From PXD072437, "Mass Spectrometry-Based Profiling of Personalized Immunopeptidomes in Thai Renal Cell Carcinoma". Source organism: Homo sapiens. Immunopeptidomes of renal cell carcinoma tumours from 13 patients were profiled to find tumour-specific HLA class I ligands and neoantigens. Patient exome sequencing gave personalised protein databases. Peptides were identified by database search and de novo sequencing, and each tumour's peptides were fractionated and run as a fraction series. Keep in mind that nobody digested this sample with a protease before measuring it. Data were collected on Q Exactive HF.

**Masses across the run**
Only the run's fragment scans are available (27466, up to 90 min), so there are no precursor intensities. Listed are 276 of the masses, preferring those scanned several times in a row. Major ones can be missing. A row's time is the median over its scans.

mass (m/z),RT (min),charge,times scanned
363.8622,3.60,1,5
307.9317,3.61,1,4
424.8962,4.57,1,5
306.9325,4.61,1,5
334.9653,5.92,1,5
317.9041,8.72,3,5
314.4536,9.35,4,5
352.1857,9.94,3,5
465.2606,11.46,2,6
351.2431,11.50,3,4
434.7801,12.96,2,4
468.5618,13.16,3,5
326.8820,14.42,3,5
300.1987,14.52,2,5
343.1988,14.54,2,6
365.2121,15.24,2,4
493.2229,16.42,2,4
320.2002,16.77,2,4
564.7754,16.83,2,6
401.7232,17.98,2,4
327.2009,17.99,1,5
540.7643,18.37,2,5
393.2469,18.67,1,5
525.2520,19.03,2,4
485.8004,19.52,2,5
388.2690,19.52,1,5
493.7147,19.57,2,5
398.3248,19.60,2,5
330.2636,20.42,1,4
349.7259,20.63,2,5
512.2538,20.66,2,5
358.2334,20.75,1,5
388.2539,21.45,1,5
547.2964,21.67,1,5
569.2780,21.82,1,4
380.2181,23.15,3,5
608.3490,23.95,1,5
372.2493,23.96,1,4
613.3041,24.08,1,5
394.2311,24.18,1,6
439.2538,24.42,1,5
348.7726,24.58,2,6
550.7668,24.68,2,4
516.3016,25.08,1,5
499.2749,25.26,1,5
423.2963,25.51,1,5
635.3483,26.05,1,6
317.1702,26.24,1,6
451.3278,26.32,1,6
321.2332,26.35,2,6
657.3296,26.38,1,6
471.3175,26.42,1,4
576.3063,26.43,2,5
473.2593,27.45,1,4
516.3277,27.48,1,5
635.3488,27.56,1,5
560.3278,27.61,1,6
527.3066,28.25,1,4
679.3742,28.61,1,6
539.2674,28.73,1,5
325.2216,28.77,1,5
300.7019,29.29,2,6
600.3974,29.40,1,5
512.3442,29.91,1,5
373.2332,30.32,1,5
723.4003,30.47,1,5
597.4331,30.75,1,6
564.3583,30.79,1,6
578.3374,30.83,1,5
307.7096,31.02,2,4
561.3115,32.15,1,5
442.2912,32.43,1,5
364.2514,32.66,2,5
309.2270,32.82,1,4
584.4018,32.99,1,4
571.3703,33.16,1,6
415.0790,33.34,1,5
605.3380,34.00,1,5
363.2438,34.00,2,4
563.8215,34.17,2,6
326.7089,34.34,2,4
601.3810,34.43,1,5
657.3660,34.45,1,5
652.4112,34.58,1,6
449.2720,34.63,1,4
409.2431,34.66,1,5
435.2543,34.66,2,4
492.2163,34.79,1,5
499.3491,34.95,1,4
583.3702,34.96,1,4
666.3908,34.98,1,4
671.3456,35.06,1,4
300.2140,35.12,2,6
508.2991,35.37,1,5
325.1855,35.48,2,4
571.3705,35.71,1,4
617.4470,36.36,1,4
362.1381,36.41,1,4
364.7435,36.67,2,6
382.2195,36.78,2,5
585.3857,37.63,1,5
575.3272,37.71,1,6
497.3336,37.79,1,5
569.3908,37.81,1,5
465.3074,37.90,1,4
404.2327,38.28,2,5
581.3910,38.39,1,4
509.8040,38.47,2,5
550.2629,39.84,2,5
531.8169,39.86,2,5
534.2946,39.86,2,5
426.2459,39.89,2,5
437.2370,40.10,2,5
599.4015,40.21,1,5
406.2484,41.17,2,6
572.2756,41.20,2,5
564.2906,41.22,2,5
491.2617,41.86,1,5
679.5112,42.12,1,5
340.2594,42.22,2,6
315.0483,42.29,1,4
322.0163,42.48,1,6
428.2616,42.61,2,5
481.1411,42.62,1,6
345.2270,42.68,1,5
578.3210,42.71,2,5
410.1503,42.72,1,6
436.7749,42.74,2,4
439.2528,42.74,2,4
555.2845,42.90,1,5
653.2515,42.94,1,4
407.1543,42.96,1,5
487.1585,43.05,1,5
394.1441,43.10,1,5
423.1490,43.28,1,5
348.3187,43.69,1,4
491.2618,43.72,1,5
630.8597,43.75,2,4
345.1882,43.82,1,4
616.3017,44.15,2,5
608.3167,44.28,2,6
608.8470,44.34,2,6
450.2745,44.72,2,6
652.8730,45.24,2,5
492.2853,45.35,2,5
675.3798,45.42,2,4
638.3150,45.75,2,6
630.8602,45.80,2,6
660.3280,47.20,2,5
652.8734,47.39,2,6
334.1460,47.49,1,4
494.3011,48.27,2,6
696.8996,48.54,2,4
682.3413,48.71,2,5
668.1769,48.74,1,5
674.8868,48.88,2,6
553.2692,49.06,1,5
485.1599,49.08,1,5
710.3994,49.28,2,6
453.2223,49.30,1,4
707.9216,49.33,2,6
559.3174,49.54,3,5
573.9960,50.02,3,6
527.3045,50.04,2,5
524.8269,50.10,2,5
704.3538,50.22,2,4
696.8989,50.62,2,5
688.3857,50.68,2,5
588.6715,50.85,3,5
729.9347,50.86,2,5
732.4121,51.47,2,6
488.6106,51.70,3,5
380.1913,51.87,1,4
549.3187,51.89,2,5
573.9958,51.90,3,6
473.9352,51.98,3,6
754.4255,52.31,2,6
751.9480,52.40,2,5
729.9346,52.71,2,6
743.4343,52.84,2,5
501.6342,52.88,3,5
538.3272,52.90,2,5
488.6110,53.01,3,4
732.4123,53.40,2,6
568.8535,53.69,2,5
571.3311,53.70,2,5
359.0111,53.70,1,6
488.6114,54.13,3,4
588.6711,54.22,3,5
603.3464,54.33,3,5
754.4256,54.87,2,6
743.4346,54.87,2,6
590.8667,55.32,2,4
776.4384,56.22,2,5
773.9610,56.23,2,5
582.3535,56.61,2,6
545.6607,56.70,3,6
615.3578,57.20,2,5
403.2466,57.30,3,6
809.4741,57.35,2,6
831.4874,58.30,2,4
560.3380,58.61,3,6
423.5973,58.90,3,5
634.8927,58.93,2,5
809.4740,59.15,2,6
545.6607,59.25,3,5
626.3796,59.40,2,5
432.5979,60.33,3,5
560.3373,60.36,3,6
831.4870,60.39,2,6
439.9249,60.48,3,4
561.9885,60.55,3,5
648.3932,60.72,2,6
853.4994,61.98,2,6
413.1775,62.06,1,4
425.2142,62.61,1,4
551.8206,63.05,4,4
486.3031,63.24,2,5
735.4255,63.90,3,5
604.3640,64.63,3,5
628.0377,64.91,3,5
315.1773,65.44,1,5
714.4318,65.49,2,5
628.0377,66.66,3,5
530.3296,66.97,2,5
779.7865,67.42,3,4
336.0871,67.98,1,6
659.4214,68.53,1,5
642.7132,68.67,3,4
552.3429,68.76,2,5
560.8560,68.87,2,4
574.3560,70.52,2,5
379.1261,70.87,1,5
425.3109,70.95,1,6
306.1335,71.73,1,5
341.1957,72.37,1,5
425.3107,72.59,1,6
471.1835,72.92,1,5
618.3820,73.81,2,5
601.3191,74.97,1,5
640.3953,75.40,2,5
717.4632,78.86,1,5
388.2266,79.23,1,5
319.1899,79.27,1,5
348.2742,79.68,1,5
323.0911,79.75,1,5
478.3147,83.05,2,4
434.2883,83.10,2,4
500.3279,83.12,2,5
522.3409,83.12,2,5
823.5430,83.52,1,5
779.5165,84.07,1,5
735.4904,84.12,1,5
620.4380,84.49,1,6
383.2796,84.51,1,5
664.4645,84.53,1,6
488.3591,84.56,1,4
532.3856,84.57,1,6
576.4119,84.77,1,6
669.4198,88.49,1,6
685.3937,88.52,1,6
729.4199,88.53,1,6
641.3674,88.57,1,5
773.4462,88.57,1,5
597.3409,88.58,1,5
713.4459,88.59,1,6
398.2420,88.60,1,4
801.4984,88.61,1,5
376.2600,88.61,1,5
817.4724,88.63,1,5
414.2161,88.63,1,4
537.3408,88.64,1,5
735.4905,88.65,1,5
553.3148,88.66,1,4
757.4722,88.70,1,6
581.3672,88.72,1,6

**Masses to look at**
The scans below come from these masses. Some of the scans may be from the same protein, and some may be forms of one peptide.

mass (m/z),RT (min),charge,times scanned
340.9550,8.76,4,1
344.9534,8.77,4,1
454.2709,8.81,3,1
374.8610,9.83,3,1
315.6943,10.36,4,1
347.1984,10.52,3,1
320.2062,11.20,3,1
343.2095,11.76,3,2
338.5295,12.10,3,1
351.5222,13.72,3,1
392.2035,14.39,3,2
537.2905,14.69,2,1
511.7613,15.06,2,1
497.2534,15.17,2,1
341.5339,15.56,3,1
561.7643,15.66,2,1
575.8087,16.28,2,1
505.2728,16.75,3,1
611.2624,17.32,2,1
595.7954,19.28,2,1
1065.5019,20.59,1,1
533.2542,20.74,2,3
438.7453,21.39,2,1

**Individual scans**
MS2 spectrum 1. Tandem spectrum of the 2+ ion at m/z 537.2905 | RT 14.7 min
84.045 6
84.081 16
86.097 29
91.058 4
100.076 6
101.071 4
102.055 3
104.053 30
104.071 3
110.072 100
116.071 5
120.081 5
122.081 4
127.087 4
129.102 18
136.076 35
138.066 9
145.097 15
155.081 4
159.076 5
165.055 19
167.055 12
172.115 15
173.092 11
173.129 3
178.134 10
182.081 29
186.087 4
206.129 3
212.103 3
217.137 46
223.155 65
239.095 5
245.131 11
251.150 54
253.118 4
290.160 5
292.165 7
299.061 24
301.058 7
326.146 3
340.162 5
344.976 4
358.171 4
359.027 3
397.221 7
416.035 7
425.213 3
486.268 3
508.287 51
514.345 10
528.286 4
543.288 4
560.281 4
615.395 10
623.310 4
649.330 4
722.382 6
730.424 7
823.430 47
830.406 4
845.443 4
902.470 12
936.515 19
Best candidate: HLTVDARVY
Chance of being right: 0.99
Ion assignments:
84.045 6 ?
84.081 16 ?
86.097 29 Imm-L/I
91.058 4 ?
100.076 6 ?
101.071 4 ?
102.055 3 ?
104.053 30 ?
104.071 3 ?
110.072 100 Imm-H
116.071 5 ?
120.081 5 ?
122.081 4 ?
127.087 4 ?
129.102 18 ?
136.076 35 Imm-Y
138.066 9 ?
145.097 15 ?
155.081 4 ?
159.076 5 ?
165.055 19 ?
167.055 12 ?
172.115 15 ?
173.092 11 ?
173.129 3 ?
178.134 10 ?
182.081 29 y1
186.087 4 ?
206.129 3 ?
212.103 3 ?
217.137 46 ?
223.155 65 a2
239.095 5 ?
245.131 11 ?
251.150 54 b2
253.118 4 ?
290.160 5 ?
292.165 7 ?
299.061 24 ?
301.058 7 ?
326.146 3 ?
340.162 5 ?
344.976 4 ?
358.171 4 ?
359.027 3 ?
397.221 7 b7^2
416.035 7 ?
425.213 3 ?
486.268 3 ?
508.287 51 y4
514.345 10 ?
528.286 4 precursor-H2O^2
543.288 4 ?
560.281 4 ?
615.395 10 ?
623.310 4 y5
649.330 4 ?
722.382 6 y6
730.424 7 ?
823.430 47 y7
830.406 4 ?
845.443 4 ?
902.470 12 ?
936.515 19 y8

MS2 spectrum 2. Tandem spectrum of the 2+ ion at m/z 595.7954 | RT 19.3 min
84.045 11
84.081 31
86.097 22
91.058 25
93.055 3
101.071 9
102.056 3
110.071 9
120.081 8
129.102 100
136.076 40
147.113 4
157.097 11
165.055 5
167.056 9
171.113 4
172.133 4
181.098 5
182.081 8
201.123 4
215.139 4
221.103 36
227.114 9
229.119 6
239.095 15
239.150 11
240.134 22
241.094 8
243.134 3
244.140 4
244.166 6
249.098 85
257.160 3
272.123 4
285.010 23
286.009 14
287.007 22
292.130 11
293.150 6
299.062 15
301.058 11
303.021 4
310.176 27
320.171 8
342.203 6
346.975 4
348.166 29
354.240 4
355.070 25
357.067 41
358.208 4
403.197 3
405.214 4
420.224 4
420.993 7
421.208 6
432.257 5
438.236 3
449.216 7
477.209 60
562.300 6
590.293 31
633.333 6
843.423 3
Best candidate: [Gln->pyro-Glu]-QHVELYQKY
Chance of being right: 0.99
Ion assignments:
84.045 11 a1
84.081 31 Imm-K-NH3
86.097 22 Imm-L/I
91.058 25 ?
93.055 3 ?
101.071 9 Imm-Q
102.056 3 Imm-E
110.071 9 Imm-H
120.081 8 ?
129.102 100 ?
136.076 40 Imm-Y
147.113 4 ?
157.097 11 ?
165.055 5 ?
167.056 9 ?
171.113 4 ?
172.133 4 ?
181.098 5 ?
182.081 8 y1
201.123 4 int. VE-CO
215.139 4 int. EL-CO
221.103 36 a2
227.114 9 ?
229.119 6 int. VE
239.095 15 ?
239.150 11 ?
240.134 22 ?
241.094 8 ?
243.134 3 int. EL
244.140 4 ?
244.166 6 ?
249.098 85 b2
257.160 3 int. QK
272.123 4 ?
285.010 23 ?
286.009 14 ?
287.007 22 ?
292.130 11 int. YQ
293.150 6 y2-NH3
299.062 15 ?
301.058 11 ?
303.021 4 ?
310.176 27 y2
320.171 8 a3
342.203 6 int. VEL
346.975 4 ?
348.166 29 b3
354.240 4 ?
355.070 25 ?
357.067 41 ?
358.208 4 ?
403.197 3 ?
405.214 4 int. LYQ
420.224 4 y3-H2O
420.993 7 ?
421.208 6 y3-NH3
432.257 5 ?
438.236 3 y3
449.216 7 a4
477.209 60 b4
562.300 6 a5
590.293 31 b5
633.333 6 ?
843.423 3 y6

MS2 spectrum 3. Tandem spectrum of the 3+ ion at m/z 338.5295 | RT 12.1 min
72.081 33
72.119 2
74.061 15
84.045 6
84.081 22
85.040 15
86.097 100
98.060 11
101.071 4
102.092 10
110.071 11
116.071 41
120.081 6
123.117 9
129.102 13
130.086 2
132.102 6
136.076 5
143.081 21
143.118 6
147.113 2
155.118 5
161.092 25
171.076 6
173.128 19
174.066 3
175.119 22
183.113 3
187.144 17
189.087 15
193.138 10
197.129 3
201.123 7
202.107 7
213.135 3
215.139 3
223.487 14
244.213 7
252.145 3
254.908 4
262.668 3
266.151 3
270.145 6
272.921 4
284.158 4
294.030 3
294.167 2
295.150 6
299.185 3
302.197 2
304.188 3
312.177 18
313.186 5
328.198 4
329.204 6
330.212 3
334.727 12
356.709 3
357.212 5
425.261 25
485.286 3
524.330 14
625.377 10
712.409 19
Best candidate: STLSTVIHR
Chance of being right: 0.99
Ion assignments:
72.081 33 Imm-V
72.119 2 ?
74.061 15 Imm-T
84.045 6 ?
84.081 22 ?
85.040 15 ?
86.097 100 Imm-L/I
98.060 11 ?
101.071 4 ?
102.092 10 ?
110.071 11 Imm-H
116.071 41 ?
120.081 6 ?
123.117 9 ?
129.102 13 ?
130.086 2 ?
132.102 6 ?
136.076 5 ?
143.081 21 ?
143.118 6 ?
147.113 2 ?
155.118 5 ?
161.092 25 a2
171.076 6 b2-H2O
173.128 19 int. LS-CO
174.066 3 ?
175.119 22 y1
183.113 3 int. LS-H2O
187.144 17 int. TL-CO
189.087 15 b2
193.138 10 ?
197.129 3 int. TL-H2O
201.123 7 int. LS
202.107 7 ?
213.135 3 y3^2
215.139 3 int. TL
223.487 14 ?
244.213 7 ?
252.145 3 ?
254.908 4 ?
262.668 3 y4^2
266.151 3 ?
270.145 6 ?
272.921 4 ?
284.158 4 b3-H2O
294.030 3 ?
294.167 2 y2-H2O
295.150 6 y2-NH3
299.185 3 ?
302.197 2 ?
304.188 3 y5-H2O^2
312.177 18 y2
313.186 5 ?
328.198 4 ?
329.204 6 ?
330.212 3 ?
334.727 12 ?
356.709 3 y6^2
357.212 5 ?
425.261 25 y3
485.286 3 ?
524.330 14 y4
625.377 10 y5
712.409 19 y6

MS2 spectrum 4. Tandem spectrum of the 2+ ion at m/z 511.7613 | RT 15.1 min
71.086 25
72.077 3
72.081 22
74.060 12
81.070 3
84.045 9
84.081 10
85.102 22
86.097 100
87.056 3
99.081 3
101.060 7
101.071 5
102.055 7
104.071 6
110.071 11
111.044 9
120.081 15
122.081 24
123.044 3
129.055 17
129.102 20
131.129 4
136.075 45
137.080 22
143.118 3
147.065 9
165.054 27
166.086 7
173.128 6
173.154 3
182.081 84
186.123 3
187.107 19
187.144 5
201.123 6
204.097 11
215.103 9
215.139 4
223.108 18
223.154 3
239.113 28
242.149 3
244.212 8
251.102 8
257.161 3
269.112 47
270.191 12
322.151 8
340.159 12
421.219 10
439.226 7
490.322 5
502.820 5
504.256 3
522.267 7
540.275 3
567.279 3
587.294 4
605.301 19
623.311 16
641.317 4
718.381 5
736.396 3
Best candidate: THTVTTISY
Chance of being right: 0.99
Ion assignments:
71.086 25 ?
72.077 3 ?
72.081 22 Imm-V
74.060 12 a1
81.070 3 ?
84.045 9 ?
84.081 10 ?
85.102 22 ?
86.097 100 Imm-L/I
87.056 3 ?
99.081 3 ?
101.060 7 ?
101.071 5 ?
102.055 7 ?
104.071 6 ?
110.071 11 Imm-H
111.044 9 ?
120.081 15 ?
122.081 24 ?
123.044 3 ?
129.055 17 ?
129.102 20 ?
131.129 4 ?
136.075 45 Imm-Y
137.080 22 ?
143.118 3 ?
147.065 9 ?
165.054 27 ?
166.086 7 ?
173.128 6 int. TV-CO
173.154 3 ?
182.081 84 y1
186.123 3 ?
187.107 19 ?
187.144 5 int. TI-CO
201.123 6 int. TV
204.097 11 ?
215.103 9 ?
215.139 4 int. TI
223.108 18 ?
223.154 3 ?
239.113 28 b2
242.149 3 ?
244.212 8 ?
251.102 8 y2-H2O
257.161 3 ?
269.112 47 y2
270.191 12 ?
322.151 8 b3-H2O
340.159 12 b3
421.219 10 b8^2
439.226 7 b4
490.322 5 ?
502.820 5 ?
504.256 3 ?
522.267 7 b5-H2O
540.275 3 b5
567.279 3 ?
587.294 4 ?
605.301 19 ?
623.311 16 b6-H2O
641.317 4 b6
718.381 5 ?
736.396 3 b7-H2O

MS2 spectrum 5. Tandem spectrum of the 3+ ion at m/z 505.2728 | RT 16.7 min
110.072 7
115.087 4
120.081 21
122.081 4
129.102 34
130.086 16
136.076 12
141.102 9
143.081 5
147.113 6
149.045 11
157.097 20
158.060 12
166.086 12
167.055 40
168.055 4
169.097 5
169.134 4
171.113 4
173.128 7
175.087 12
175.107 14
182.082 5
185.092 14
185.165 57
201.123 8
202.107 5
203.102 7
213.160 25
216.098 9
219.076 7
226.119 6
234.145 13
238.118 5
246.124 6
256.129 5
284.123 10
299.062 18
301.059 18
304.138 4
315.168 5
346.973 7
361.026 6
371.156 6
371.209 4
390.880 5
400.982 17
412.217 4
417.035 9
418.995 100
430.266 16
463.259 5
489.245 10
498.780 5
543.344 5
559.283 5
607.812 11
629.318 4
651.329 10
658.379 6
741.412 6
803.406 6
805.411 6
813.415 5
Best candidate: unassigned

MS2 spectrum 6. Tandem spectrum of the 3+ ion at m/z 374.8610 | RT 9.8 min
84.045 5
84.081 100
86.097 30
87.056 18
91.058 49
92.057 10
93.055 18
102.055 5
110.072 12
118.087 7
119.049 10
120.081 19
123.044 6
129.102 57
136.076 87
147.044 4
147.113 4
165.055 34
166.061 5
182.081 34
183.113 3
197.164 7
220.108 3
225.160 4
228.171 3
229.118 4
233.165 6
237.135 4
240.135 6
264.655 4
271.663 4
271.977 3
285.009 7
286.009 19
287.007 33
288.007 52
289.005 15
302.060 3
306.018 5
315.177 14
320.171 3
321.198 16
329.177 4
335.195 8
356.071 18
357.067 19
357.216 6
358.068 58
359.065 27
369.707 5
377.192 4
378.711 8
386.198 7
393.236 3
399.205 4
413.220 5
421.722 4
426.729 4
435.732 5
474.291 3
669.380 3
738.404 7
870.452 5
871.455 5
Best candidate: VHRYLSNAY
Chance of being right: 0.99
Ion assignments:
84.045 5 ?
84.081 100 ?
86.097 30 Imm-L/I
87.056 18 Imm-N
91.058 49 ?
92.057 10 ?
93.055 18 ?
102.055 5 ?
110.072 12 Imm-H
118.087 7 ?
119.049 10 ?
120.081 19 ?
123.044 6 ?
129.102 57 ?
136.076 87 Imm-Y
147.044 4 ?
147.113 4 ?
165.055 34 ?
166.061 5 ?
182.081 34 y1
183.113 3 ?
197.164 7 ?
220.108 3 ?
225.160 4 ?
228.171 3 ?
229.118 4 ?
233.165 6 ?
237.135 4 b2
240.135 6 ?
264.655 4 ?
271.663 4 ?
271.977 3 ?
285.009 7 ?
286.009 19 ?
287.007 33 ?
288.007 52 ?
289.005 15 ?
302.060 3 ?
306.018 5 ?
315.177 14 ?
320.171 3 ?
321.198 16 ?
329.177 4 ?
335.195 8 b5^2
356.071 18 ?
357.067 19 ?
357.216 6 ?
358.068 58 ?
359.065 27 ?
369.707 5 b6-H2O^2
377.192 4 ?
378.711 8 b6^2
386.198 7 ?
393.236 3 b3
399.205 4 ?
413.220 5 ?
421.722 4 ?
426.729 4 b7-H2O^2
435.732 5 b7^2
474.291 3 ?
669.380 3 b5
738.404 7 b6-H2O
870.452 5 b7
871.455 5 b7 13C

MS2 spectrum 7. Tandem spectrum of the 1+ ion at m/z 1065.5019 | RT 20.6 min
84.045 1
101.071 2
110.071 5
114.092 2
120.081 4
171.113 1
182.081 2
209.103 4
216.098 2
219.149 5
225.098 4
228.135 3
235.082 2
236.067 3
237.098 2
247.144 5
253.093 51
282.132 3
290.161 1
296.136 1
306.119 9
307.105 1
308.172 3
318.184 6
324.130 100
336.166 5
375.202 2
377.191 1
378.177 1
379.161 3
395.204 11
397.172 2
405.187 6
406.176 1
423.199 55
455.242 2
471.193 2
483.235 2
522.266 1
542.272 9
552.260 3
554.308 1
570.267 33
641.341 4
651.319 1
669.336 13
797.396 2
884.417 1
Best candidate: DHAVFVQSY
Chance of being right: 0.99
Ion assignments:
84.045 1 Imm-Q-NH3
101.071 2 Imm-Q
110.071 5 Imm-H
114.092 2 ?
120.081 4 Imm-F
171.113 1 int. AV
182.081 2 y1
209.103 4 int. HA
216.098 2 int. QS
219.149 5 int. VF-CO
225.098 4 a2
228.135 3 int. VQ
235.082 2 ?
236.067 3 ?
237.098 2 ?
247.144 5 int. VF
253.093 51 b2
282.132 3 ?
290.161 1 ?
296.136 1 a3
306.119 9 ?
307.105 1 ?
308.172 3 int. HAV
318.184 6 ?
324.130 100 b3
336.166 5 ?
375.202 2 int. FVQ
377.191 1 ?
378.177 1 ?
379.161 3 y3-H2O
395.204 11 a4
397.172 2 y3
405.187 6 b4-H2O
406.176 1 ?
423.199 55 b4
455.242 2 int. HAVF
471.193 2 ?
483.235 2 ?
522.266 1 ?
542.272 9 a5
552.260 3 b5-H2O
554.308 1 ?
570.267 33 b5
641.341 4 a6
651.319 1 b6-H2O
669.336 13 b6
797.396 2 b7
884.417 1 ?

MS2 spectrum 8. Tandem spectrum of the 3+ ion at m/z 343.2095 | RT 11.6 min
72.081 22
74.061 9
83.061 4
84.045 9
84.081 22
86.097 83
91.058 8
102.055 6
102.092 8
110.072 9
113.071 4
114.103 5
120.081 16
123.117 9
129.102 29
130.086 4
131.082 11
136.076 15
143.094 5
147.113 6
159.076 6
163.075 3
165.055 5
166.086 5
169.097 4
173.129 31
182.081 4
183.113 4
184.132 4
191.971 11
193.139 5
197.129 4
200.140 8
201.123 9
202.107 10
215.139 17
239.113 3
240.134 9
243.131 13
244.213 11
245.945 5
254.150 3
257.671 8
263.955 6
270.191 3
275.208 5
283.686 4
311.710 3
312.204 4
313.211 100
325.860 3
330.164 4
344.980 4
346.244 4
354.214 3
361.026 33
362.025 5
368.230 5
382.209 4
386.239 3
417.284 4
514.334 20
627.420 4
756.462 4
Best candidate: ASLELPAAKK
Chance of being right: 0.99
Ion assignments:
72.081 22 ?
74.061 9 y1^2
83.061 4 ?
84.045 9 Imm-E-H2O
84.081 22 Imm-K-NH3
86.097 83 Imm-L/I
91.058 8 ?
102.055 6 Imm-E
102.092 8 ?
110.072 9 ?
113.071 4 ?
114.103 5 ?
120.081 16 ?
123.117 9 ?
129.102 29 y1-H2O
130.086 4 y1-NH3
131.082 11 a2
136.076 15 ?
143.094 5 ?
147.113 6 y1
159.076 6 b2
163.075 3 ?
165.055 5 ?
166.086 5 ?
169.097 4 ?
173.129 31 ?
182.081 4 ?
183.113 4 ?
184.132 4 ?
191.971 11 ?
193.139 5 ?
197.129 4 ?
200.140 8 ?
201.123 9 ?
202.107 10 ?
215.139 17 ?
239.113 3 ?
240.134 9 int. PAA
243.131 13 ?
244.213 11 ?
245.945 5 ?
254.150 3 b3-H2O
257.671 8 y5^2
263.955 6 ?
270.191 3 ?
275.208 5 y2
283.686 4 ?
311.710 3 ?
312.204 4 ?
313.211 100 ?
325.860 3 ?
330.164 4 int. SLE
344.980 4 ?
346.244 4 y3
354.214 3 ?
361.026 33 ?
362.025 5 ?
368.230 5 int. PAAK
382.209 4 ?
386.239 3 ?
417.284 4 y4
514.334 20 y5
627.420 4 y6
756.462 4 y7

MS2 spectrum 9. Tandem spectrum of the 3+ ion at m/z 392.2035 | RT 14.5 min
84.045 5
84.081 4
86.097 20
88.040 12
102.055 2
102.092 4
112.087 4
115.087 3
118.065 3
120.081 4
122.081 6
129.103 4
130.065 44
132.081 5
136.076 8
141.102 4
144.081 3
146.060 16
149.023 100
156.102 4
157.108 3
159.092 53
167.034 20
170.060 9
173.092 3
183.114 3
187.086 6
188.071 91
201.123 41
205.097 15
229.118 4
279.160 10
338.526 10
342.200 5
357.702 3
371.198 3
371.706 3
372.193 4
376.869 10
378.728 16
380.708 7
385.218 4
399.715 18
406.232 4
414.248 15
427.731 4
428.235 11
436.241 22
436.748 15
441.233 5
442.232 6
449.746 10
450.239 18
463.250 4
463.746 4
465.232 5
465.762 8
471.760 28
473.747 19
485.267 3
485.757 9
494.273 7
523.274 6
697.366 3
Best candidate: DIRQERTAW
Chance of being right: 0.99
Ion assignments:
84.045 5 Imm-E-H2O
84.081 4 ?
86.097 20 Imm-L/I
88.040 12 a1
102.055 2 Imm-E
102.092 4 ?
112.087 4 Imm-R-NH3
115.087 3 ?
118.065 3 ?
120.081 4 ?
122.081 6 ?
129.103 4 ?
130.065 44 ?
132.081 5 ?
136.076 8 ?
141.102 4 ?
144.081 3 ?
146.060 16 ?
149.023 100 ?
156.102 4 ?
157.108 3 ?
159.092 53 Imm-W
167.034 20 ?
170.060 9 ?
173.092 3 ?
183.114 3 ?
187.086 6 y1-H2O
188.071 91 ?
201.123 41 a2
205.097 15 y1
229.118 4 b2
279.160 10 ?
338.526 10 ?
342.200 5 ?
357.702 3 ?
371.198 3 ?
371.706 3 ?
372.193 4 ?
376.869 10 ?
378.728 16 ?
380.708 7 ?
385.218 4 b3
399.715 18 b6^2
406.232 4 ?
414.248 15 ?
427.731 4 ?
428.235 11 ?
436.241 22 ?
436.748 15 ?
441.233 5 b7-H2O^2
442.232 6 ?
449.746 10 ?
450.239 18 b7^2
463.250 4 ?
463.746 4 ?
465.232 5 y7-NH3^2
465.762 8 ?
471.760 28 ?
473.747 19 y7^2
485.267 3 ?
485.757 9 b8^2
494.273 7 ?
523.274 6 ?
697.366 3 ?

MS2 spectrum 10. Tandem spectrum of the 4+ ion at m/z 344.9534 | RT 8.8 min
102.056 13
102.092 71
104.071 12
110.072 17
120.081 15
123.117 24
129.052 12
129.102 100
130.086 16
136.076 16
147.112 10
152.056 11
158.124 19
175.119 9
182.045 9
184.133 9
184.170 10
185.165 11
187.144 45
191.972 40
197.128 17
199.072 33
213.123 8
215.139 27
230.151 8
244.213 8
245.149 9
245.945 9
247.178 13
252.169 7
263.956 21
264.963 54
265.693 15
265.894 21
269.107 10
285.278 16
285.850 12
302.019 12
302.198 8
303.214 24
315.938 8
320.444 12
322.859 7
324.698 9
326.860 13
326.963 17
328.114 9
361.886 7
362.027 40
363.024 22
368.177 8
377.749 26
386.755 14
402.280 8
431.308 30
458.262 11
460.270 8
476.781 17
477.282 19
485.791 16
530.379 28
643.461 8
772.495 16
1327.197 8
Best candidate: KTIDM[Oxidation]ELVKRK
Chance of being right: 0.99
Ion assignments:
102.056 13 Imm-E
102.092 71 ?
104.071 12 ?
110.072 17 ?
120.081 15 ?
123.117 24 ?
129.052 12 ?
129.102 100 y1-H2O
130.086 16 y1-NH3
136.076 16 ?
147.112 10 y1
152.056 11 ?
158.124 19 ?
175.119 9 ?
182.045 9 ?
184.133 9 ?
184.170 10 ?
185.165 11 ?
187.144 45 ?
191.972 40 ?
197.128 17 ?
199.072 33 ?
213.123 8 b2-NH3
215.139 27 ?
230.151 8 b2
244.213 8 ?
245.149 9 ?
245.945 9 ?
247.178 13 ?
252.169 7 ?
263.956 21 ?
264.963 54 ?
265.693 15 y4^2
265.894 21 ?
269.107 10 ?
285.278 16 ?
285.850 12 ?
302.019 12 ?
302.198 8 ?
303.214 24 y2
315.938 8 ?
320.444 12 ?
322.859 7 ?
324.698 9 ?
326.860 13 ?
326.963 17 ?
328.114 9 ?
361.886 7 ?
362.027 40 ?
363.024 22 ?
368.177 8 ?
377.749 26 y6-H2O^2
386.755 14 y6^2
402.280 8 ?
431.308 30 y3
458.262 11 b4
460.270 8 y7^2
476.781 17 ?
477.282 19 ?
485.791 16 ?
530.379 28 y4
643.461 8 y5
772.495 16 y6
1327.197 8 ?

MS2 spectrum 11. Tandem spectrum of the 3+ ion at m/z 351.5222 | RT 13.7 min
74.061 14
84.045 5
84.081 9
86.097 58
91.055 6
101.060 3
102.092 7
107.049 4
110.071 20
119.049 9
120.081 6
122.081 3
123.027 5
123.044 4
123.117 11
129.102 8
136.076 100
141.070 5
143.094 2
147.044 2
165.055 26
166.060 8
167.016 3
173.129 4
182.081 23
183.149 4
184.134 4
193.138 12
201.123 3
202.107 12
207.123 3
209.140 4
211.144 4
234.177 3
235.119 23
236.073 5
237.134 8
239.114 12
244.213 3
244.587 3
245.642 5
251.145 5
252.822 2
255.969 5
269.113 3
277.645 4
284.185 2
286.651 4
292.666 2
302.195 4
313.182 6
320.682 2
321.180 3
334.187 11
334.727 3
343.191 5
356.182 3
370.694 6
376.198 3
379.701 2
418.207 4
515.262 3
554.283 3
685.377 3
Best candidate: LPHVHTVSY
Chance of being right: 0.80
Ion assignments:
74.061 14 Imm-T
84.045 5 ?
84.081 9 ?
86.097 58 Imm-L/I
91.055 6 ?
101.060 3 ?
102.092 7 ?
107.049 4 ?
110.071 20 Imm-H
119.049 9 ?
120.081 6 ?
122.081 3 ?
123.027 5 ?
123.044 4 ?
123.117 11 ?
129.102 8 ?
136.076 100 Imm-Y
141.070 5 ?
143.094 2 ?
147.044 2 ?
165.055 26 ?
166.060 8 ?
167.016 3 ?
173.129 4 int. TV-CO
182.081 23 y1
183.149 4 a2
184.134 4 ?
193.138 12 ?
201.123 3 int. TV
202.107 12 ?
207.123 3 int. PH-CO
209.140 4 int. HV-CO
211.144 4 b2
234.177 3 ?
235.119 23 int. PH
236.073 5 ?
237.134 8 int. HV
239.114 12 int. HT
244.213 3 ?
244.587 3 ?
245.642 5 ?
251.145 5 ?
252.822 2 ?
255.969 5 ?
269.113 3 y2
277.645 4 ?
284.185 2 ?
286.651 4 ?
292.666 2 b5^2
302.195 4 ?
313.182 6 ?
320.682 2 ?
321.180 3 ?
334.187 11 b6-H2O^2
334.727 3 ?
343.191 5 b6^2
356.182 3 ?
370.694 6 ?
376.198 3 ?
379.701 2 ?
418.207 4 ?
515.262 3 ?
554.283 3 ?
685.377 3 b6

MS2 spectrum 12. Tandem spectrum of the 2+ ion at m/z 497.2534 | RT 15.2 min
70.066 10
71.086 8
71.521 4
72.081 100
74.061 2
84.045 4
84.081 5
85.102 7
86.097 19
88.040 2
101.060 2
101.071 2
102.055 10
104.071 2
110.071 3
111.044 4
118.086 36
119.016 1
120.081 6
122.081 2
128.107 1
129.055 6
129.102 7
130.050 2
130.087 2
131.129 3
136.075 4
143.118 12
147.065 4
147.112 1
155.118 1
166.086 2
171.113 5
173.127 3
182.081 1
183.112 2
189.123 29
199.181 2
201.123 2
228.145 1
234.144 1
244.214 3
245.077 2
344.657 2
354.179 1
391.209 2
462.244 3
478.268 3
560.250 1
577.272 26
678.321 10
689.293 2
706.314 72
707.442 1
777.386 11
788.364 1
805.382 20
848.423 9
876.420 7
Best candidate: RAYADEVAV
Chance of being right: 0.99
Ion assignments:
70.066 10 ?
71.086 8 ?
71.521 4 ?
72.081 100 Imm-V
74.061 2 ?
84.045 4 Imm-E-H2O
84.081 5 ?
85.102 7 ?
86.097 19 ?
88.040 2 Imm-D
101.060 2 ?
101.071 2 ?
102.055 10 Imm-E
104.071 2 ?
110.071 3 ?
111.044 4 ?
118.086 36 y1
119.016 1 ?
120.081 6 ?
122.081 2 ?
128.107 1 ?
129.055 6 ?
129.102 7 ?
130.050 2 ?
130.087 2 ?
131.129 3 ?
136.075 4 Imm-Y
143.118 12 ?
147.065 4 ?
147.112 1 ?
155.118 1 ?
166.086 2 ?
171.113 5 y2-H2O
173.127 3 ?
182.081 1 ?
183.112 2 ?
189.123 29 y2
199.181 2 ?
201.123 2 ?
228.145 1 b2
234.144 1 ?
244.214 3 ?
245.077 2 int. DE
344.657 2 b6-H2O^2
354.179 1 ?
391.209 2 b3
462.244 3 b4
478.268 3 ?
560.250 1 b5-NH3
577.272 26 b5
678.321 10 a6
689.293 2 b6-NH3
706.314 72 b6
707.442 1 ?
777.386 11 a7
788.364 1 ?
805.382 20 b7
848.423 9 a8
876.420 7 b8

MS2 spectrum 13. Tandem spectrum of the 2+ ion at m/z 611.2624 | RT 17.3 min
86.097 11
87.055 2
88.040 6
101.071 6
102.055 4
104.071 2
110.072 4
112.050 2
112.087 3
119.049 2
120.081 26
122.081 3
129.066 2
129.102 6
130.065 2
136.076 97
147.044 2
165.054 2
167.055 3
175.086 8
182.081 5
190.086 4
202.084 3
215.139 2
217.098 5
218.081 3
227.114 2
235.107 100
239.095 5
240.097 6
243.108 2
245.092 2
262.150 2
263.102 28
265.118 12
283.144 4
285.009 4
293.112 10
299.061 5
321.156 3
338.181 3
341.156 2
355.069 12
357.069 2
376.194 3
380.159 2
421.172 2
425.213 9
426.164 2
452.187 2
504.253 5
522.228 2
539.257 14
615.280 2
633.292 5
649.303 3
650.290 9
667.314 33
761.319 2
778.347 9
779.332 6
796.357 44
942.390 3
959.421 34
Best candidate: DFYEQNSRY
Chance of being right: 0.99
Ion assignments:
86.097 11 ?
87.055 2 Imm-N
88.040 6 a1
101.071 6 Imm-Q
102.055 4 Imm-E
104.071 2 ?
110.072 4 ?
112.050 2 ?
112.087 3 Imm-R-NH3
119.049 2 ?
120.081 26 Imm-F
122.081 3 ?
129.066 2 ?
129.102 6 ?
130.065 2 ?
136.076 97 Imm-Y
147.044 2 ?
165.054 2 ?
167.055 3 ?
175.086 8 ?
182.081 5 y1
190.086 4 ?
202.084 3 int. NS
215.139 2 ?
217.098 5 ?
218.081 3 ?
227.114 2 ?
235.107 100 a2
239.095 5 ?
240.097 6 ?
243.108 2 int. QN
245.092 2 b2-H2O
262.150 2 ?
263.102 28 b2
265.118 12 int. YE-CO
283.144 4 ?
285.009 4 ?
293.112 10 int. YE
299.061 5 ?
321.156 3 y2-NH3
338.181 3 y2
341.156 2 ?
355.069 12 ?
357.069 2 ?
376.194 3 ?
380.159 2 ?
421.172 2 int. YEQ
425.213 9 y3
426.164 2 b3
452.187 2 ?
504.253 5 ?
522.228 2 y4-NH3
539.257 14 y4
615.280 2 ?
633.292 5 ?
649.303 3 y5-H2O
650.290 9 y5-NH3
667.314 33 y5
761.319 2 ?
778.347 9 y6-H2O
779.332 6 y6-NH3
796.357 44 y6
942.390 3 y7-NH3
959.421 34 y7

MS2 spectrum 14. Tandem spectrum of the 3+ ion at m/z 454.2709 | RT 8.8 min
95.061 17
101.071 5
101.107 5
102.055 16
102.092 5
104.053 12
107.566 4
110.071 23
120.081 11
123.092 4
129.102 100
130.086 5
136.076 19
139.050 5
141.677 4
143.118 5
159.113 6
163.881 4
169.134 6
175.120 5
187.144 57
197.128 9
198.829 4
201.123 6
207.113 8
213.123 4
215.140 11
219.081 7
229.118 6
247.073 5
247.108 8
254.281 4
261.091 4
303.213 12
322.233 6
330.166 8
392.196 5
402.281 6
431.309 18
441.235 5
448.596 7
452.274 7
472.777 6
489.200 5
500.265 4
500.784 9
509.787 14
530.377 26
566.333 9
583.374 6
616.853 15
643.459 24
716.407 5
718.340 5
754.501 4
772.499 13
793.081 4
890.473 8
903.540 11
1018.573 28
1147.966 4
Compared with scan 10, this peptide measures about 15.99 Da lighter. Shared peaks include that scan's y2, y3, y4, y5 and y6. Moved by the same mass, divided by the ion's charge: that scan's y7^2 to 452.274.
Best candidate: KTIDMELVKRK
Chance of being right: 0.99
Ion assignments:
95.061 17 ?
101.071 5 ?
101.107 5 a1
102.055 16 Imm-E
102.092 5 ?
104.053 12 Imm-M
107.566 4 ?
110.071 23 ?
120.081 11 ?
123.092 4 ?
129.102 100 y1-H2O
130.086 5 y1-NH3
136.076 19 ?
139.050 5 ?
141.677 4 ?
143.118 5 ?
159.113 6 ?
163.881 4 ?
169.134 6 ?
175.120 5 ?
187.144 57 ?
197.128 9 ?
198.829 4 ?
201.123 6 ?
207.113 8 ?
213.123 4 b2-NH3
215.140 11 ?
219.081 7 ?
229.118 6 ?
247.073 5 ?
247.108 8 ?
254.281 4 ?
261.091 4 ?
303.213 12 y2
322.233 6 y5^2
330.166 8 int. TID
392.196 5 ?
402.281 6 ?
431.309 18 y3
441.235 5 b4-NH3
448.596 7 precursor-NH3^3
452.274 7 y7^2
472.777 6 ?
489.200 5 int. IDME
500.265 4 ?
500.784 9 y8-H2O^2
509.787 14 y8^2
530.377 26 y4
566.333 9 y9^2
583.374 6 ?
616.853 15 y10^2
643.459 24 y5
716.407 5 ?
718.340 5 b6
754.501 4 ?
772.499 13 y6
793.081 4 ?
890.473 8 ?
903.540 11 y7
1018.573 28 y8
1147.966 4 ?

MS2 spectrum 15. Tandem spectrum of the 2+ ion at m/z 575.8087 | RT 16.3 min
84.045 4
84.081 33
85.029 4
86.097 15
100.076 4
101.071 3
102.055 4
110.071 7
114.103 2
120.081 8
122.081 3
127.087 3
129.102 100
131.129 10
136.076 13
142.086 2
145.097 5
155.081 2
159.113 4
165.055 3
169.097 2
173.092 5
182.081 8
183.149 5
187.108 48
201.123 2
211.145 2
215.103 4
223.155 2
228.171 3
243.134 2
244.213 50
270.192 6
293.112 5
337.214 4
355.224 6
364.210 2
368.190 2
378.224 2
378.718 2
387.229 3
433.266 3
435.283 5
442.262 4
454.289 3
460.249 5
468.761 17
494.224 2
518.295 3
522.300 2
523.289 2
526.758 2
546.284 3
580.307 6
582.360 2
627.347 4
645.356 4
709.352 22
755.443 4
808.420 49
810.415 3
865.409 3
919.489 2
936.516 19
Best candidate: DVKVERIEY
Chance of being right: 0.99
Ion assignments:
84.045 4 Imm-E-H2O
84.081 33 Imm-K-NH3
85.029 4 ?
86.097 15 Imm-L/I
100.076 4 ?
101.071 3 ?
102.055 4 Imm-E
110.071 7 ?
114.103 2 ?
120.081 8 ?
122.081 3 ?
127.087 3 ?
129.102 100 ?
131.129 10 ?
136.076 13 Imm-Y
142.086 2 ?
145.097 5 ?
155.081 2 ?
159.113 4 ?
165.055 3 ?
169.097 2 ?
173.092 5 ?
182.081 8 y1
183.149 5 ?
187.108 48 a2
201.123 2 ?
211.145 2 ?
215.103 4 b2
223.155 2 ?
228.171 3 ?
243.134 2 ?
244.213 50 ?
270.192 6 ?
293.112 5 y2-H2O
337.214 4 ?
355.224 6 ?
364.210 2 b6^2
368.190 2 ?
378.224 2 ?
378.718 2 ?
387.229 3 ?
433.266 3 ?
435.283 5 ?
442.262 4 b4
454.289 3 ?
460.249 5 y7-NH3^2
468.761 17 y7^2
494.224 2 ?
518.295 3 y8^2
522.300 2 ?
523.289 2 ?
526.758 2 ?
546.284 3 ?
580.307 6 y4
582.360 2 ?
627.347 4 ?
645.356 4 ?
709.352 22 y5
755.443 4 ?
808.420 49 y6
810.415 3 ?
865.409 3 ?
919.489 2 y7-NH3
936.516 19 y7

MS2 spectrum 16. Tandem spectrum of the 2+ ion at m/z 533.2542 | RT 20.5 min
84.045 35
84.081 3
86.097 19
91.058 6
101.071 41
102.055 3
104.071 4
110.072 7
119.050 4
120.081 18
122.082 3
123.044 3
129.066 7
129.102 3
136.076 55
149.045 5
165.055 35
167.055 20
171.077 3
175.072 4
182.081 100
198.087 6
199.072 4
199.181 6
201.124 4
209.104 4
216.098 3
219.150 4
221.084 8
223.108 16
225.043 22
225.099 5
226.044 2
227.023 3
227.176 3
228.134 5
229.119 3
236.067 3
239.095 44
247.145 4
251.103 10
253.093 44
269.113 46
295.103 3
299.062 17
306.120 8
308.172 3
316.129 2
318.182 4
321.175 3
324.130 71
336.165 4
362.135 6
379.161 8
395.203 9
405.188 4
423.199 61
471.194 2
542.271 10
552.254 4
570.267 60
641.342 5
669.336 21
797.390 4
The same neutral mass as scan 7, at another charge and at about the same time. Shared peaks include that scan's b2, b3, b4, b5, b6, b7 and y1.
Best candidate: DHAVFVQSY
Chance of being right: 0.99
Ion assignments:
84.045 35 Imm-Q-NH3
84.081 3 ?
86.097 19 ?
91.058 6 ?
101.071 41 Imm-Q
102.055 3 ?
104.071 4 ?
110.072 7 Imm-H
119.050 4 ?
120.081 18 Imm-F
122.082 3 ?
123.044 3 ?
129.066 7 ?
129.102 3 ?
136.076 55 Imm-Y
149.045 5 ?
165.055 35 ?
167.055 20 ?
171.077 3 ?
175.072 4 ?
182.081 100 y1
198.087 6 int. QS-H2O
199.072 4 ?
199.181 6 ?
201.124 4 ?
209.104 4 int. HA
216.098 3 int. QS
219.150 4 int. VF-CO
221.084 8 ?
223.108 16 ?
225.043 22 ?
225.099 5 a2
226.044 2 ?
227.023 3 ?
227.176 3 ?
228.134 5 int. VQ
229.119 3 ?
236.067 3 ?
239.095 44 ?
247.145 4 int. VF
251.103 10 y2-H2O
253.093 44 b2
269.113 46 y2
295.103 3 ?
299.062 17 ?
306.120 8 b3-H2O
308.172 3 int. HAV
316.129 2 ?
318.182 4 int. AVF
321.175 3 ?
324.130 71 b3
336.165 4 ?
362.135 6 ?
379.161 8 y3-H2O
395.203 9 a4
405.188 4 b4-H2O
423.199 61 b4
471.194 2 ?
542.271 10 a5
552.254 4 b5-H2O
570.267 60 b5
641.342 5 a6
669.336 21 b6
797.390 4 b7

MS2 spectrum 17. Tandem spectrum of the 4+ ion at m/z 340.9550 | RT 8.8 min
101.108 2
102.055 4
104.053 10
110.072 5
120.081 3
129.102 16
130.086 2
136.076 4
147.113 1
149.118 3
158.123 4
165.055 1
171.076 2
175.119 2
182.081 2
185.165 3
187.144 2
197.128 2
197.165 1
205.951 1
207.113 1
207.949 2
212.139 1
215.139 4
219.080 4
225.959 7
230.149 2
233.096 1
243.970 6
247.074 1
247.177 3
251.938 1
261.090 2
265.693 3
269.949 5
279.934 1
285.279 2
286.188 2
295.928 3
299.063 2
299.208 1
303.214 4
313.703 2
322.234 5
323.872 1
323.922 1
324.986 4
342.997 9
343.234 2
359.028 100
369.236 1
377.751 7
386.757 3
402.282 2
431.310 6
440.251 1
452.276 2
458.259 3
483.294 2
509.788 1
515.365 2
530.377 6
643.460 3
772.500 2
Same neutral mass as scan 14, at another charge and at about the same time. Recurring here: that scan's y2, y3, y4, y5, y5^2, y6, y7^2 and y8^2.
Best candidate: KTIDMELVKRK
Chance of being right: 0.99
Ion assignments:
101.108 2 a1
102.055 4 Imm-E
104.053 10 Imm-M
110.072 5 ?
120.081 3 ?
129.102 16 y1-H2O
130.086 2 y1-NH3
136.076 4 ?
147.113 1 y1
149.118 3 ?
158.123 4 ?
165.055 1 ?
171.076 2 ?
175.119 2 ?
182.081 2 ?
185.165 3 ?
187.144 2 ?
197.128 2 ?
197.165 1 ?
205.951 1 ?
207.113 1 ?
207.949 2 ?
212.139 1 b2-H2O
215.139 4 ?
219.080 4 ?
225.959 7 ?
230.149 2 b2
233.096 1 ?
243.970 6 ?
247.074 1 ?
247.177 3 ?
251.938 1 ?
261.090 2 ?
265.693 3 y4^2
269.949 5 ?
279.934 1 ?
285.279 2 ?
286.188 2 y2-NH3
295.928 3 ?
299.063 2 ?
299.208 1 ?
303.214 4 y2
313.703 2 ?
322.234 5 y5^2
323.872 1 ?
323.922 1 ?
324.986 4 ?
342.997 9 ?
343.234 2 b3
359.028 100 ?
369.236 1 ?
377.751 7 y6-H2O^2
386.757 3 y6^2
402.282 2 ?
431.310 6 y3
440.251 1 b4-H2O
452.276 2 y7^2
458.259 3 b4
483.294 2 ?
509.788 1 y8^2
515.365 2 ?
530.377 6 y4
643.460 3 y5
772.500 2 y6

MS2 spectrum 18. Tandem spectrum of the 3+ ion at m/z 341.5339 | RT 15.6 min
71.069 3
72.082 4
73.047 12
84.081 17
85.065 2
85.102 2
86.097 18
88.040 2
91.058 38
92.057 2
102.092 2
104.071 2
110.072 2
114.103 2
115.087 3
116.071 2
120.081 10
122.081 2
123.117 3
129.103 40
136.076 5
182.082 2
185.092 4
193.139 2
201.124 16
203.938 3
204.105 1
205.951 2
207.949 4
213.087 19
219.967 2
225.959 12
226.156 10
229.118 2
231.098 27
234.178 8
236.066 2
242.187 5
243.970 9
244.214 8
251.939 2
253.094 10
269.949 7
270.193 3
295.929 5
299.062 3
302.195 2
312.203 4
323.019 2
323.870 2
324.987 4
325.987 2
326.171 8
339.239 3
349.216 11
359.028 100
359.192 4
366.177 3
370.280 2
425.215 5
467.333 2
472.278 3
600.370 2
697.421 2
Best candidate: PDLPKLKPD
Chance of being right: 0.99
Ion assignments:
71.069 3 ?
72.082 4 ?
73.047 12 ?
84.081 17 Imm-K-NH3
85.065 2 ?
85.102 2 ?
86.097 18 Imm-L/I
88.040 2 Imm-D
91.058 38 ?
92.057 2 ?
102.092 2 ?
104.071 2 ?
110.072 2 ?
114.103 2 ?
115.087 3 ?
116.071 2 ?
120.081 10 ?
122.081 2 ?
123.117 3 ?
129.103 40 ?
136.076 5 ?
182.082 2 ?
185.092 4 a2
193.139 2 ?
201.124 16 ?
203.938 3 ?
204.105 1 ?
205.951 2 ?
207.949 4 ?
213.087 19 b2
219.967 2 ?
225.959 12 ?
226.156 10 ?
229.118 2 ?
231.098 27 y2
234.178 8 ?
236.066 2 ?
242.187 5 ?
243.970 9 ?
244.214 8 ?
251.939 2 ?
253.094 10 ?
269.949 7 ?
270.193 3 ?
295.929 5 ?
299.062 3 ?
302.195 2 ?
312.203 4 ?
323.019 2 ?
323.870 2 ?
324.987 4 ?
325.987 2 ?
326.171 8 b3
339.239 3 ?
349.216 11 y6^2
359.028 100 ?
359.192 4 y3
366.177 3 ?
370.280 2 ?
425.215 5 ?
467.333 2 ?
472.278 3 y4
600.370 2 y5
697.421 2 y6

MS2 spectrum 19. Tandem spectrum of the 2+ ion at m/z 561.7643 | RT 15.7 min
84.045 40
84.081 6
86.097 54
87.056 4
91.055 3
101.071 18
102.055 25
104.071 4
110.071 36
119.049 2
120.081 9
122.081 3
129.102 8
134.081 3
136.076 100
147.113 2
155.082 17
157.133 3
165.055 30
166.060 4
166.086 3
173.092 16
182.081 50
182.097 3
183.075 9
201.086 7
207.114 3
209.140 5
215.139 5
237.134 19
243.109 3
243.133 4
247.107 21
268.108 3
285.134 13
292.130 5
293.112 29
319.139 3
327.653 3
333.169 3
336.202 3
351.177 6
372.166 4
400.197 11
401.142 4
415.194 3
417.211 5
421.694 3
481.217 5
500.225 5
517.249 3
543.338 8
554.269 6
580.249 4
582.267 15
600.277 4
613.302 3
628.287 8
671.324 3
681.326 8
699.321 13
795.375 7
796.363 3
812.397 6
Best candidate: FHSQQALEY
Chance of being right: 0.99
Ion assignments:
84.045 40 Imm-E-H2O
84.081 6 ?
86.097 54 Imm-L/I
87.056 4 ?
91.055 3 ?
101.071 18 Imm-Q
102.055 25 Imm-E
104.071 4 ?
110.071 36 Imm-H
119.049 2 ?
120.081 9 Imm-F
122.081 3 ?
129.102 8 ?
134.081 3 ?
136.076 100 Imm-Y
147.113 2 ?
155.082 17 ?
157.133 3 ?
165.055 30 ?
166.060 4 ?
166.086 3 ?
173.092 16 ?
182.081 50 y1
182.097 3 ?
183.075 9 ?
201.086 7 ?
207.114 3 ?
209.140 5 ?
215.139 5 int. LE-CO
237.134 19 ?
243.109 3 ?
243.133 4 int. LE
247.107 21 ?
268.108 3 ?
285.134 13 b2
292.130 5 ?
293.112 29 y2-H2O
319.139 3 ?
327.653 3 ?
333.169 3 ?
336.202 3 ?
351.177 6 ?
372.166 4 b3
400.197 11 ?
401.142 4 ?
415.194 3 int. SQQA
417.211 5 ?
421.694 3 ?
481.217 5 int. HSQQ
500.225 5 b4
517.249 3 ?
543.338 8 ?
554.269 6 ?
580.249 4 ?
582.267 15 ?
600.277 4 ?
613.302 3 ?
628.287 8 b5
671.324 3 a6
681.326 8 ?
699.321 13 b6
795.375 7 b7-NH3
796.363 3 ?
812.397 6 b7

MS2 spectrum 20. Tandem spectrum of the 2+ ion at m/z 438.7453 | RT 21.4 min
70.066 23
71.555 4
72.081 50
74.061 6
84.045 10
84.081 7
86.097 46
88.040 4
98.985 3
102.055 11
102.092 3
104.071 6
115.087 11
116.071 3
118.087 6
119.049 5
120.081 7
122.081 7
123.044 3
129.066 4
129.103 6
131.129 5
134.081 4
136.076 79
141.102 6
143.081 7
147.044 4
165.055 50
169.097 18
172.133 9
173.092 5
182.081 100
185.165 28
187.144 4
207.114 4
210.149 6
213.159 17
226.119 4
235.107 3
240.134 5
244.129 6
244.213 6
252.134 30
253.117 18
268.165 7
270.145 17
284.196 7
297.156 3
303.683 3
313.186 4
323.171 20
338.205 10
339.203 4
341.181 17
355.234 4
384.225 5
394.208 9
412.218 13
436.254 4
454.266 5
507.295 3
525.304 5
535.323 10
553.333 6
Best candidate: LVAPATAAY
Chance of being right: 0.98
Ion assignments:
70.066 23 Imm-P
71.555 4 ?
72.081 50 Imm-V
74.061 6 Imm-T
84.045 10 ?
84.081 7 ?
86.097 46 Imm-L/I
88.040 4 ?
98.985 3 ?
102.055 11 ?
102.092 3 ?
104.071 6 ?
115.087 11 int. AA-CO
116.071 3 ?
118.087 6 ?
119.049 5 ?
120.081 7 ?
122.081 7 ?
123.044 3 ?
129.066 4 ?
129.103 6 ?
131.129 5 ?
134.081 4 ?
136.076 79 Imm-Y
141.102 6 int. AP-CO
143.081 7 int. AA
147.044 4 ?
165.055 50 ?
169.097 18 int. AP
172.133 9 ?
173.092 5 int. AT
182.081 100 y1
185.165 28 a2
187.144 4 ?
207.114 4 ?
210.149 6 ?
213.159 17 b2
226.119 4 int. ATA-H2O
235.107 3 y2-H2O
240.134 5 int. APA
244.129 6 int. ATA
244.213 6 ?
252.134 30 int. PAT-H2O
253.117 18 y2
268.165 7 int. VAP
270.145 17 int. PAT
284.196 7 b3
297.156 3 ?
303.683 3 ?
313.186 4 ?
323.171 20 ?
338.205 10 ?
339.203 4 int. VAPA
341.181 17 int. APAT
355.234 4 ?
384.225 5 ?
394.208 9 ?
412.218 13 int. PATAA
436.254 4 ?
454.266 5 ?
507.295 3 ?
525.304 5 ?
535.323 10 b6-H2O
553.333 6 b6

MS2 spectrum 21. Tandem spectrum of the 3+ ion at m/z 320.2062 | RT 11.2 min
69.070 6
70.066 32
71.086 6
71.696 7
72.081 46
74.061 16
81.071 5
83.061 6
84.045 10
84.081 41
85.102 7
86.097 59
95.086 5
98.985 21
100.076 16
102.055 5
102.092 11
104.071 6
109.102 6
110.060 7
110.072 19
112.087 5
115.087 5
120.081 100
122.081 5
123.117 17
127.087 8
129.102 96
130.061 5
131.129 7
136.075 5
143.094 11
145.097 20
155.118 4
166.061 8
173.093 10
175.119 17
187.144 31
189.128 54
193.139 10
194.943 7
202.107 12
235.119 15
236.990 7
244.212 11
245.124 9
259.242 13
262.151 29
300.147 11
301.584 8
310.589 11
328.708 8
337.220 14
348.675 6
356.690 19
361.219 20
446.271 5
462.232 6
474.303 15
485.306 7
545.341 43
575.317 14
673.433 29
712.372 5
Best candidate: ATIKALVSR
Chance of being right: 0.99
Ion assignments:
69.070 6 ?
70.066 32 ?
71.086 6 ?
71.696 7 ?
72.081 46 Imm-V
74.061 16 Imm-T
81.071 5 ?
83.061 6 ?
84.045 10 ?
84.081 41 Imm-K-NH3
85.102 7 ?
86.097 59 Imm-L/I
95.086 5 ?
98.985 21 ?
100.076 16 ?
102.055 5 ?
102.092 11 ?
104.071 6 ?
109.102 6 ?
110.060 7 ?
110.072 19 ?
112.087 5 Imm-R-NH3
115.087 5 ?
120.081 100 ?
122.081 5 ?
123.117 17 ?
127.087 8 ?
129.102 96 ?
130.061 5 ?
131.129 7 ?
136.075 5 ?
143.094 11 ?
145.097 20 a2
155.118 4 ?
166.061 8 ?
173.093 10 b2
175.119 17 y1
187.144 31 ?
189.128 54 ?
193.139 10 ?
194.943 7 ?
202.107 12 ?
235.119 15 ?
236.990 7 ?
244.212 11 ?
245.124 9 y2-NH3
259.242 13 ?
262.151 29 y2
300.147 11 ?
301.584 8 ?
310.589 11 ?
328.708 8 y6-NH3^2
337.220 14 y6^2
348.675 6 ?
356.690 19 ?
361.219 20 y3
446.271 5 ?
462.232 6 ?
474.303 15 y4
485.306 7 b5
545.341 43 y5
575.317 14 ?
673.433 29 y6
712.372 5 ?

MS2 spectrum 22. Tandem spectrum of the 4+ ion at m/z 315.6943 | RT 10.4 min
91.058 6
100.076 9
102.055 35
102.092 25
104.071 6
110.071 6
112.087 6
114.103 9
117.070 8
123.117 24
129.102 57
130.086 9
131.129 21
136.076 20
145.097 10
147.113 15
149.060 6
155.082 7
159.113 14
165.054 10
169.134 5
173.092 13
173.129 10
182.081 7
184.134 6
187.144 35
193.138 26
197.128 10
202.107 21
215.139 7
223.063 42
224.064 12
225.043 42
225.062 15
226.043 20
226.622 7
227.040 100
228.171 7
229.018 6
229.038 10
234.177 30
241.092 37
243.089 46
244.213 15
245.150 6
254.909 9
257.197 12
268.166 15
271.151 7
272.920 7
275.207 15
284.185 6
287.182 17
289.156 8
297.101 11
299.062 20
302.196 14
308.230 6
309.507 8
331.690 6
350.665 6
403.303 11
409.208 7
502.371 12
Best candidate: ATLEETLVKKK
Chance of being right: 0.90
Ion assignments:
91.058 6 ?
100.076 9 ?
102.055 35 Imm-E
102.092 25 ?
104.071 6 ?
110.071 6 ?
112.087 6 ?
114.103 9 ?
117.070 8 ?
123.117 24 ?
129.102 57 y1-H2O
130.086 9 y1-NH3
131.129 21 ?
136.076 20 ?
145.097 10 a2
147.113 15 y1
149.060 6 ?
155.082 7 b2-H2O
159.113 14 ?
165.054 10 ?
169.134 5 ?
173.092 13 b2
173.129 10 ?
182.081 7 ?
184.134 6 ?
187.144 35 ?
193.138 26 ?
197.128 10 ?
202.107 21 ?
215.139 7 ?
223.063 42 ?
224.064 12 ?
225.043 42 ?
225.062 15 ?
226.043 20 ?
226.622 7 ?
227.040 100 ?
228.171 7 ?
229.018 6 ?
229.038 10 ?
234.177 30 ?
241.092 37 ?
243.089 46 ?
244.213 15 ?
245.150 6 ?
254.909 9 ?
257.197 12 y2-H2O
268.166 15 b3-H2O
271.151 7 ?
272.920 7 ?
275.207 15 y2
284.185 6 ?
287.182 17 ?
289.156 8 ?
297.101 11 ?
299.062 20 ?
302.196 14 ?
308.230 6 y5^2
309.507 8 ?
331.690 6 ?
350.665 6 ?
403.303 11 y3
409.208 7 ?
502.371 12 y4

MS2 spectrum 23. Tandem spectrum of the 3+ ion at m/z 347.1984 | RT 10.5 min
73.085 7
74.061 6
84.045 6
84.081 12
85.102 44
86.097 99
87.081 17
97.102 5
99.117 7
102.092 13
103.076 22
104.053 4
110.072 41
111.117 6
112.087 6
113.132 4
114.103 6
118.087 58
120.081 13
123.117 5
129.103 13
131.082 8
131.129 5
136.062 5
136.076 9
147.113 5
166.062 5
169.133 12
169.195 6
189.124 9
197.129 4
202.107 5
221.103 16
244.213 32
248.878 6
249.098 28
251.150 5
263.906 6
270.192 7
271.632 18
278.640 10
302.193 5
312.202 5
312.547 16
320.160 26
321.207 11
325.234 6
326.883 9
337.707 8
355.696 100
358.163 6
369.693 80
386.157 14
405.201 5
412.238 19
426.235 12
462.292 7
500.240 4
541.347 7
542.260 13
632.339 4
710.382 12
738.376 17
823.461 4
Best candidate: [Gln->pyro-Glu]-QHHRPVIAV
Chance of being right: 0.99
Ion assignments:
73.085 7 ?
74.061 6 ?
84.045 6 a1
84.081 12 ?
85.102 44 ?
86.097 99 Imm-L/I
87.081 17 ?
97.102 5 ?
99.117 7 ?
102.092 13 ?
103.076 22 ?
104.053 4 ?
110.072 41 Imm-H
111.117 6 ?
112.087 6 Imm-R-NH3
113.132 4 ?
114.103 6 ?
118.087 58 y1
120.081 13 ?
123.117 5 ?
129.103 13 ?
131.082 8 ?
131.129 5 ?
136.062 5 ?
136.076 9 ?
147.113 5 ?
166.062 5 ?
169.133 12 int. PV-CO
169.195 6 ?
189.124 9 y2
197.129 4 int. PV
202.107 5 ?
221.103 16 a2
244.213 32 ?
248.878 6 ?
249.098 28 b2
251.150 5 ?
263.906 6 ?
270.192 7 ?
271.632 18 b4^2
278.640 10 ?
302.193 5 ?
312.202 5 ?
312.547 16 ?
320.160 26 b5^2
321.207 11 ?
325.234 6 ?
326.883 9 ?
337.707 8 ?
355.696 100 ?
358.163 6 a3
369.693 80 b6^2
386.157 14 b3
405.201 5 ?
412.238 19 ?
426.235 12 b7^2
462.292 7 ?
500.240 4 ?
541.347 7 ?
542.260 13 b4
632.339 4 ?
710.382 12 a6
738.376 17 b6
823.461 4 ?

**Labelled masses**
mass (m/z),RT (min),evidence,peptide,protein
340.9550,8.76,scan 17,KTIDMELVKRK,TGFB1
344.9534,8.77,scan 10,KTIDM[Oxidation]ELVKRK,TGFB1
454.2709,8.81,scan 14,KTIDMELVKRK,TGFB1
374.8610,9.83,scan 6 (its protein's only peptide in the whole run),VHRYLSNAY,CLIC1 (rests on one peptide)
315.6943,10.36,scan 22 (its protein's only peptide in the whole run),ATLEETLVKKK,PINX1 (rests on one peptide)
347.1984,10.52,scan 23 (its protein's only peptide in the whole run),[Gln->pyro-Glu]-QHHRPVIAV,NFIC (rests on one peptide)
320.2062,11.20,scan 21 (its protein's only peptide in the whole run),ATIKALVSR,PTGER3 (rests on one peptide)
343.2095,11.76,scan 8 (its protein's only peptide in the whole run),ASLELPAAKK,CHORDC1 (rests on one peptide)
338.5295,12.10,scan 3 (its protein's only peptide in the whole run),STLSTVIHR,GRB10 (rests on one peptide)
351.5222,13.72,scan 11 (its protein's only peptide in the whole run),LPHVHTVSY (uncertain),"TPP1, if the peptide is right (rests on one peptide)"
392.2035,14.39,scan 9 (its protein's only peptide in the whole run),DIRQERTAW,TRIM22 (rests on one peptide)
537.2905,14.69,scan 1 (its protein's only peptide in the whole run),HLTVDARVY,NUDT5 (rests on one peptide)
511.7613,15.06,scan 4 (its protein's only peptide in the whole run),THTVTTISY,FPR1 (rests on one peptide)
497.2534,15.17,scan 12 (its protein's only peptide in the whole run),RAYADEVAV,PLXND1 (rests on one peptide)
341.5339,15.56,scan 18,PDLPKLKPD,"ALB of Bos taurus, a contaminant"
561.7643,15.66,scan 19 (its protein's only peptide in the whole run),FHSQQALEY,SUCLG1 (rests on one peptide)
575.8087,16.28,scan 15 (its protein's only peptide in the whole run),DVKVERIEY,VPS29 (rests on one peptide)
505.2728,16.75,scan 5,unassigned,-
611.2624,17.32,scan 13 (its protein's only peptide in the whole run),DFYEQNSRY,NAGLU (rests on one peptide)
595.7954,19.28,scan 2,[Gln->pyro-Glu]-QHVELYQKY,TGFB1
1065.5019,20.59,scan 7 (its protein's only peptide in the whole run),DHAVFVQSY,SMAD4 (rests on one peptide)
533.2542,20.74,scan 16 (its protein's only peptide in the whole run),DHAVFVQSY,SMAD4 (rests on one peptide)
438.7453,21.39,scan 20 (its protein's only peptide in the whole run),LVAPATAAY,IRS2 (rests on one peptide)

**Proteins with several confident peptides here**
- Scans 2, 10, 14 and 17: 2 peptides of Transforming growth factor beta-1 proprotein (TGFB1, P01137). These scans cover residues 34-44 and 166-174 of its 390 residues.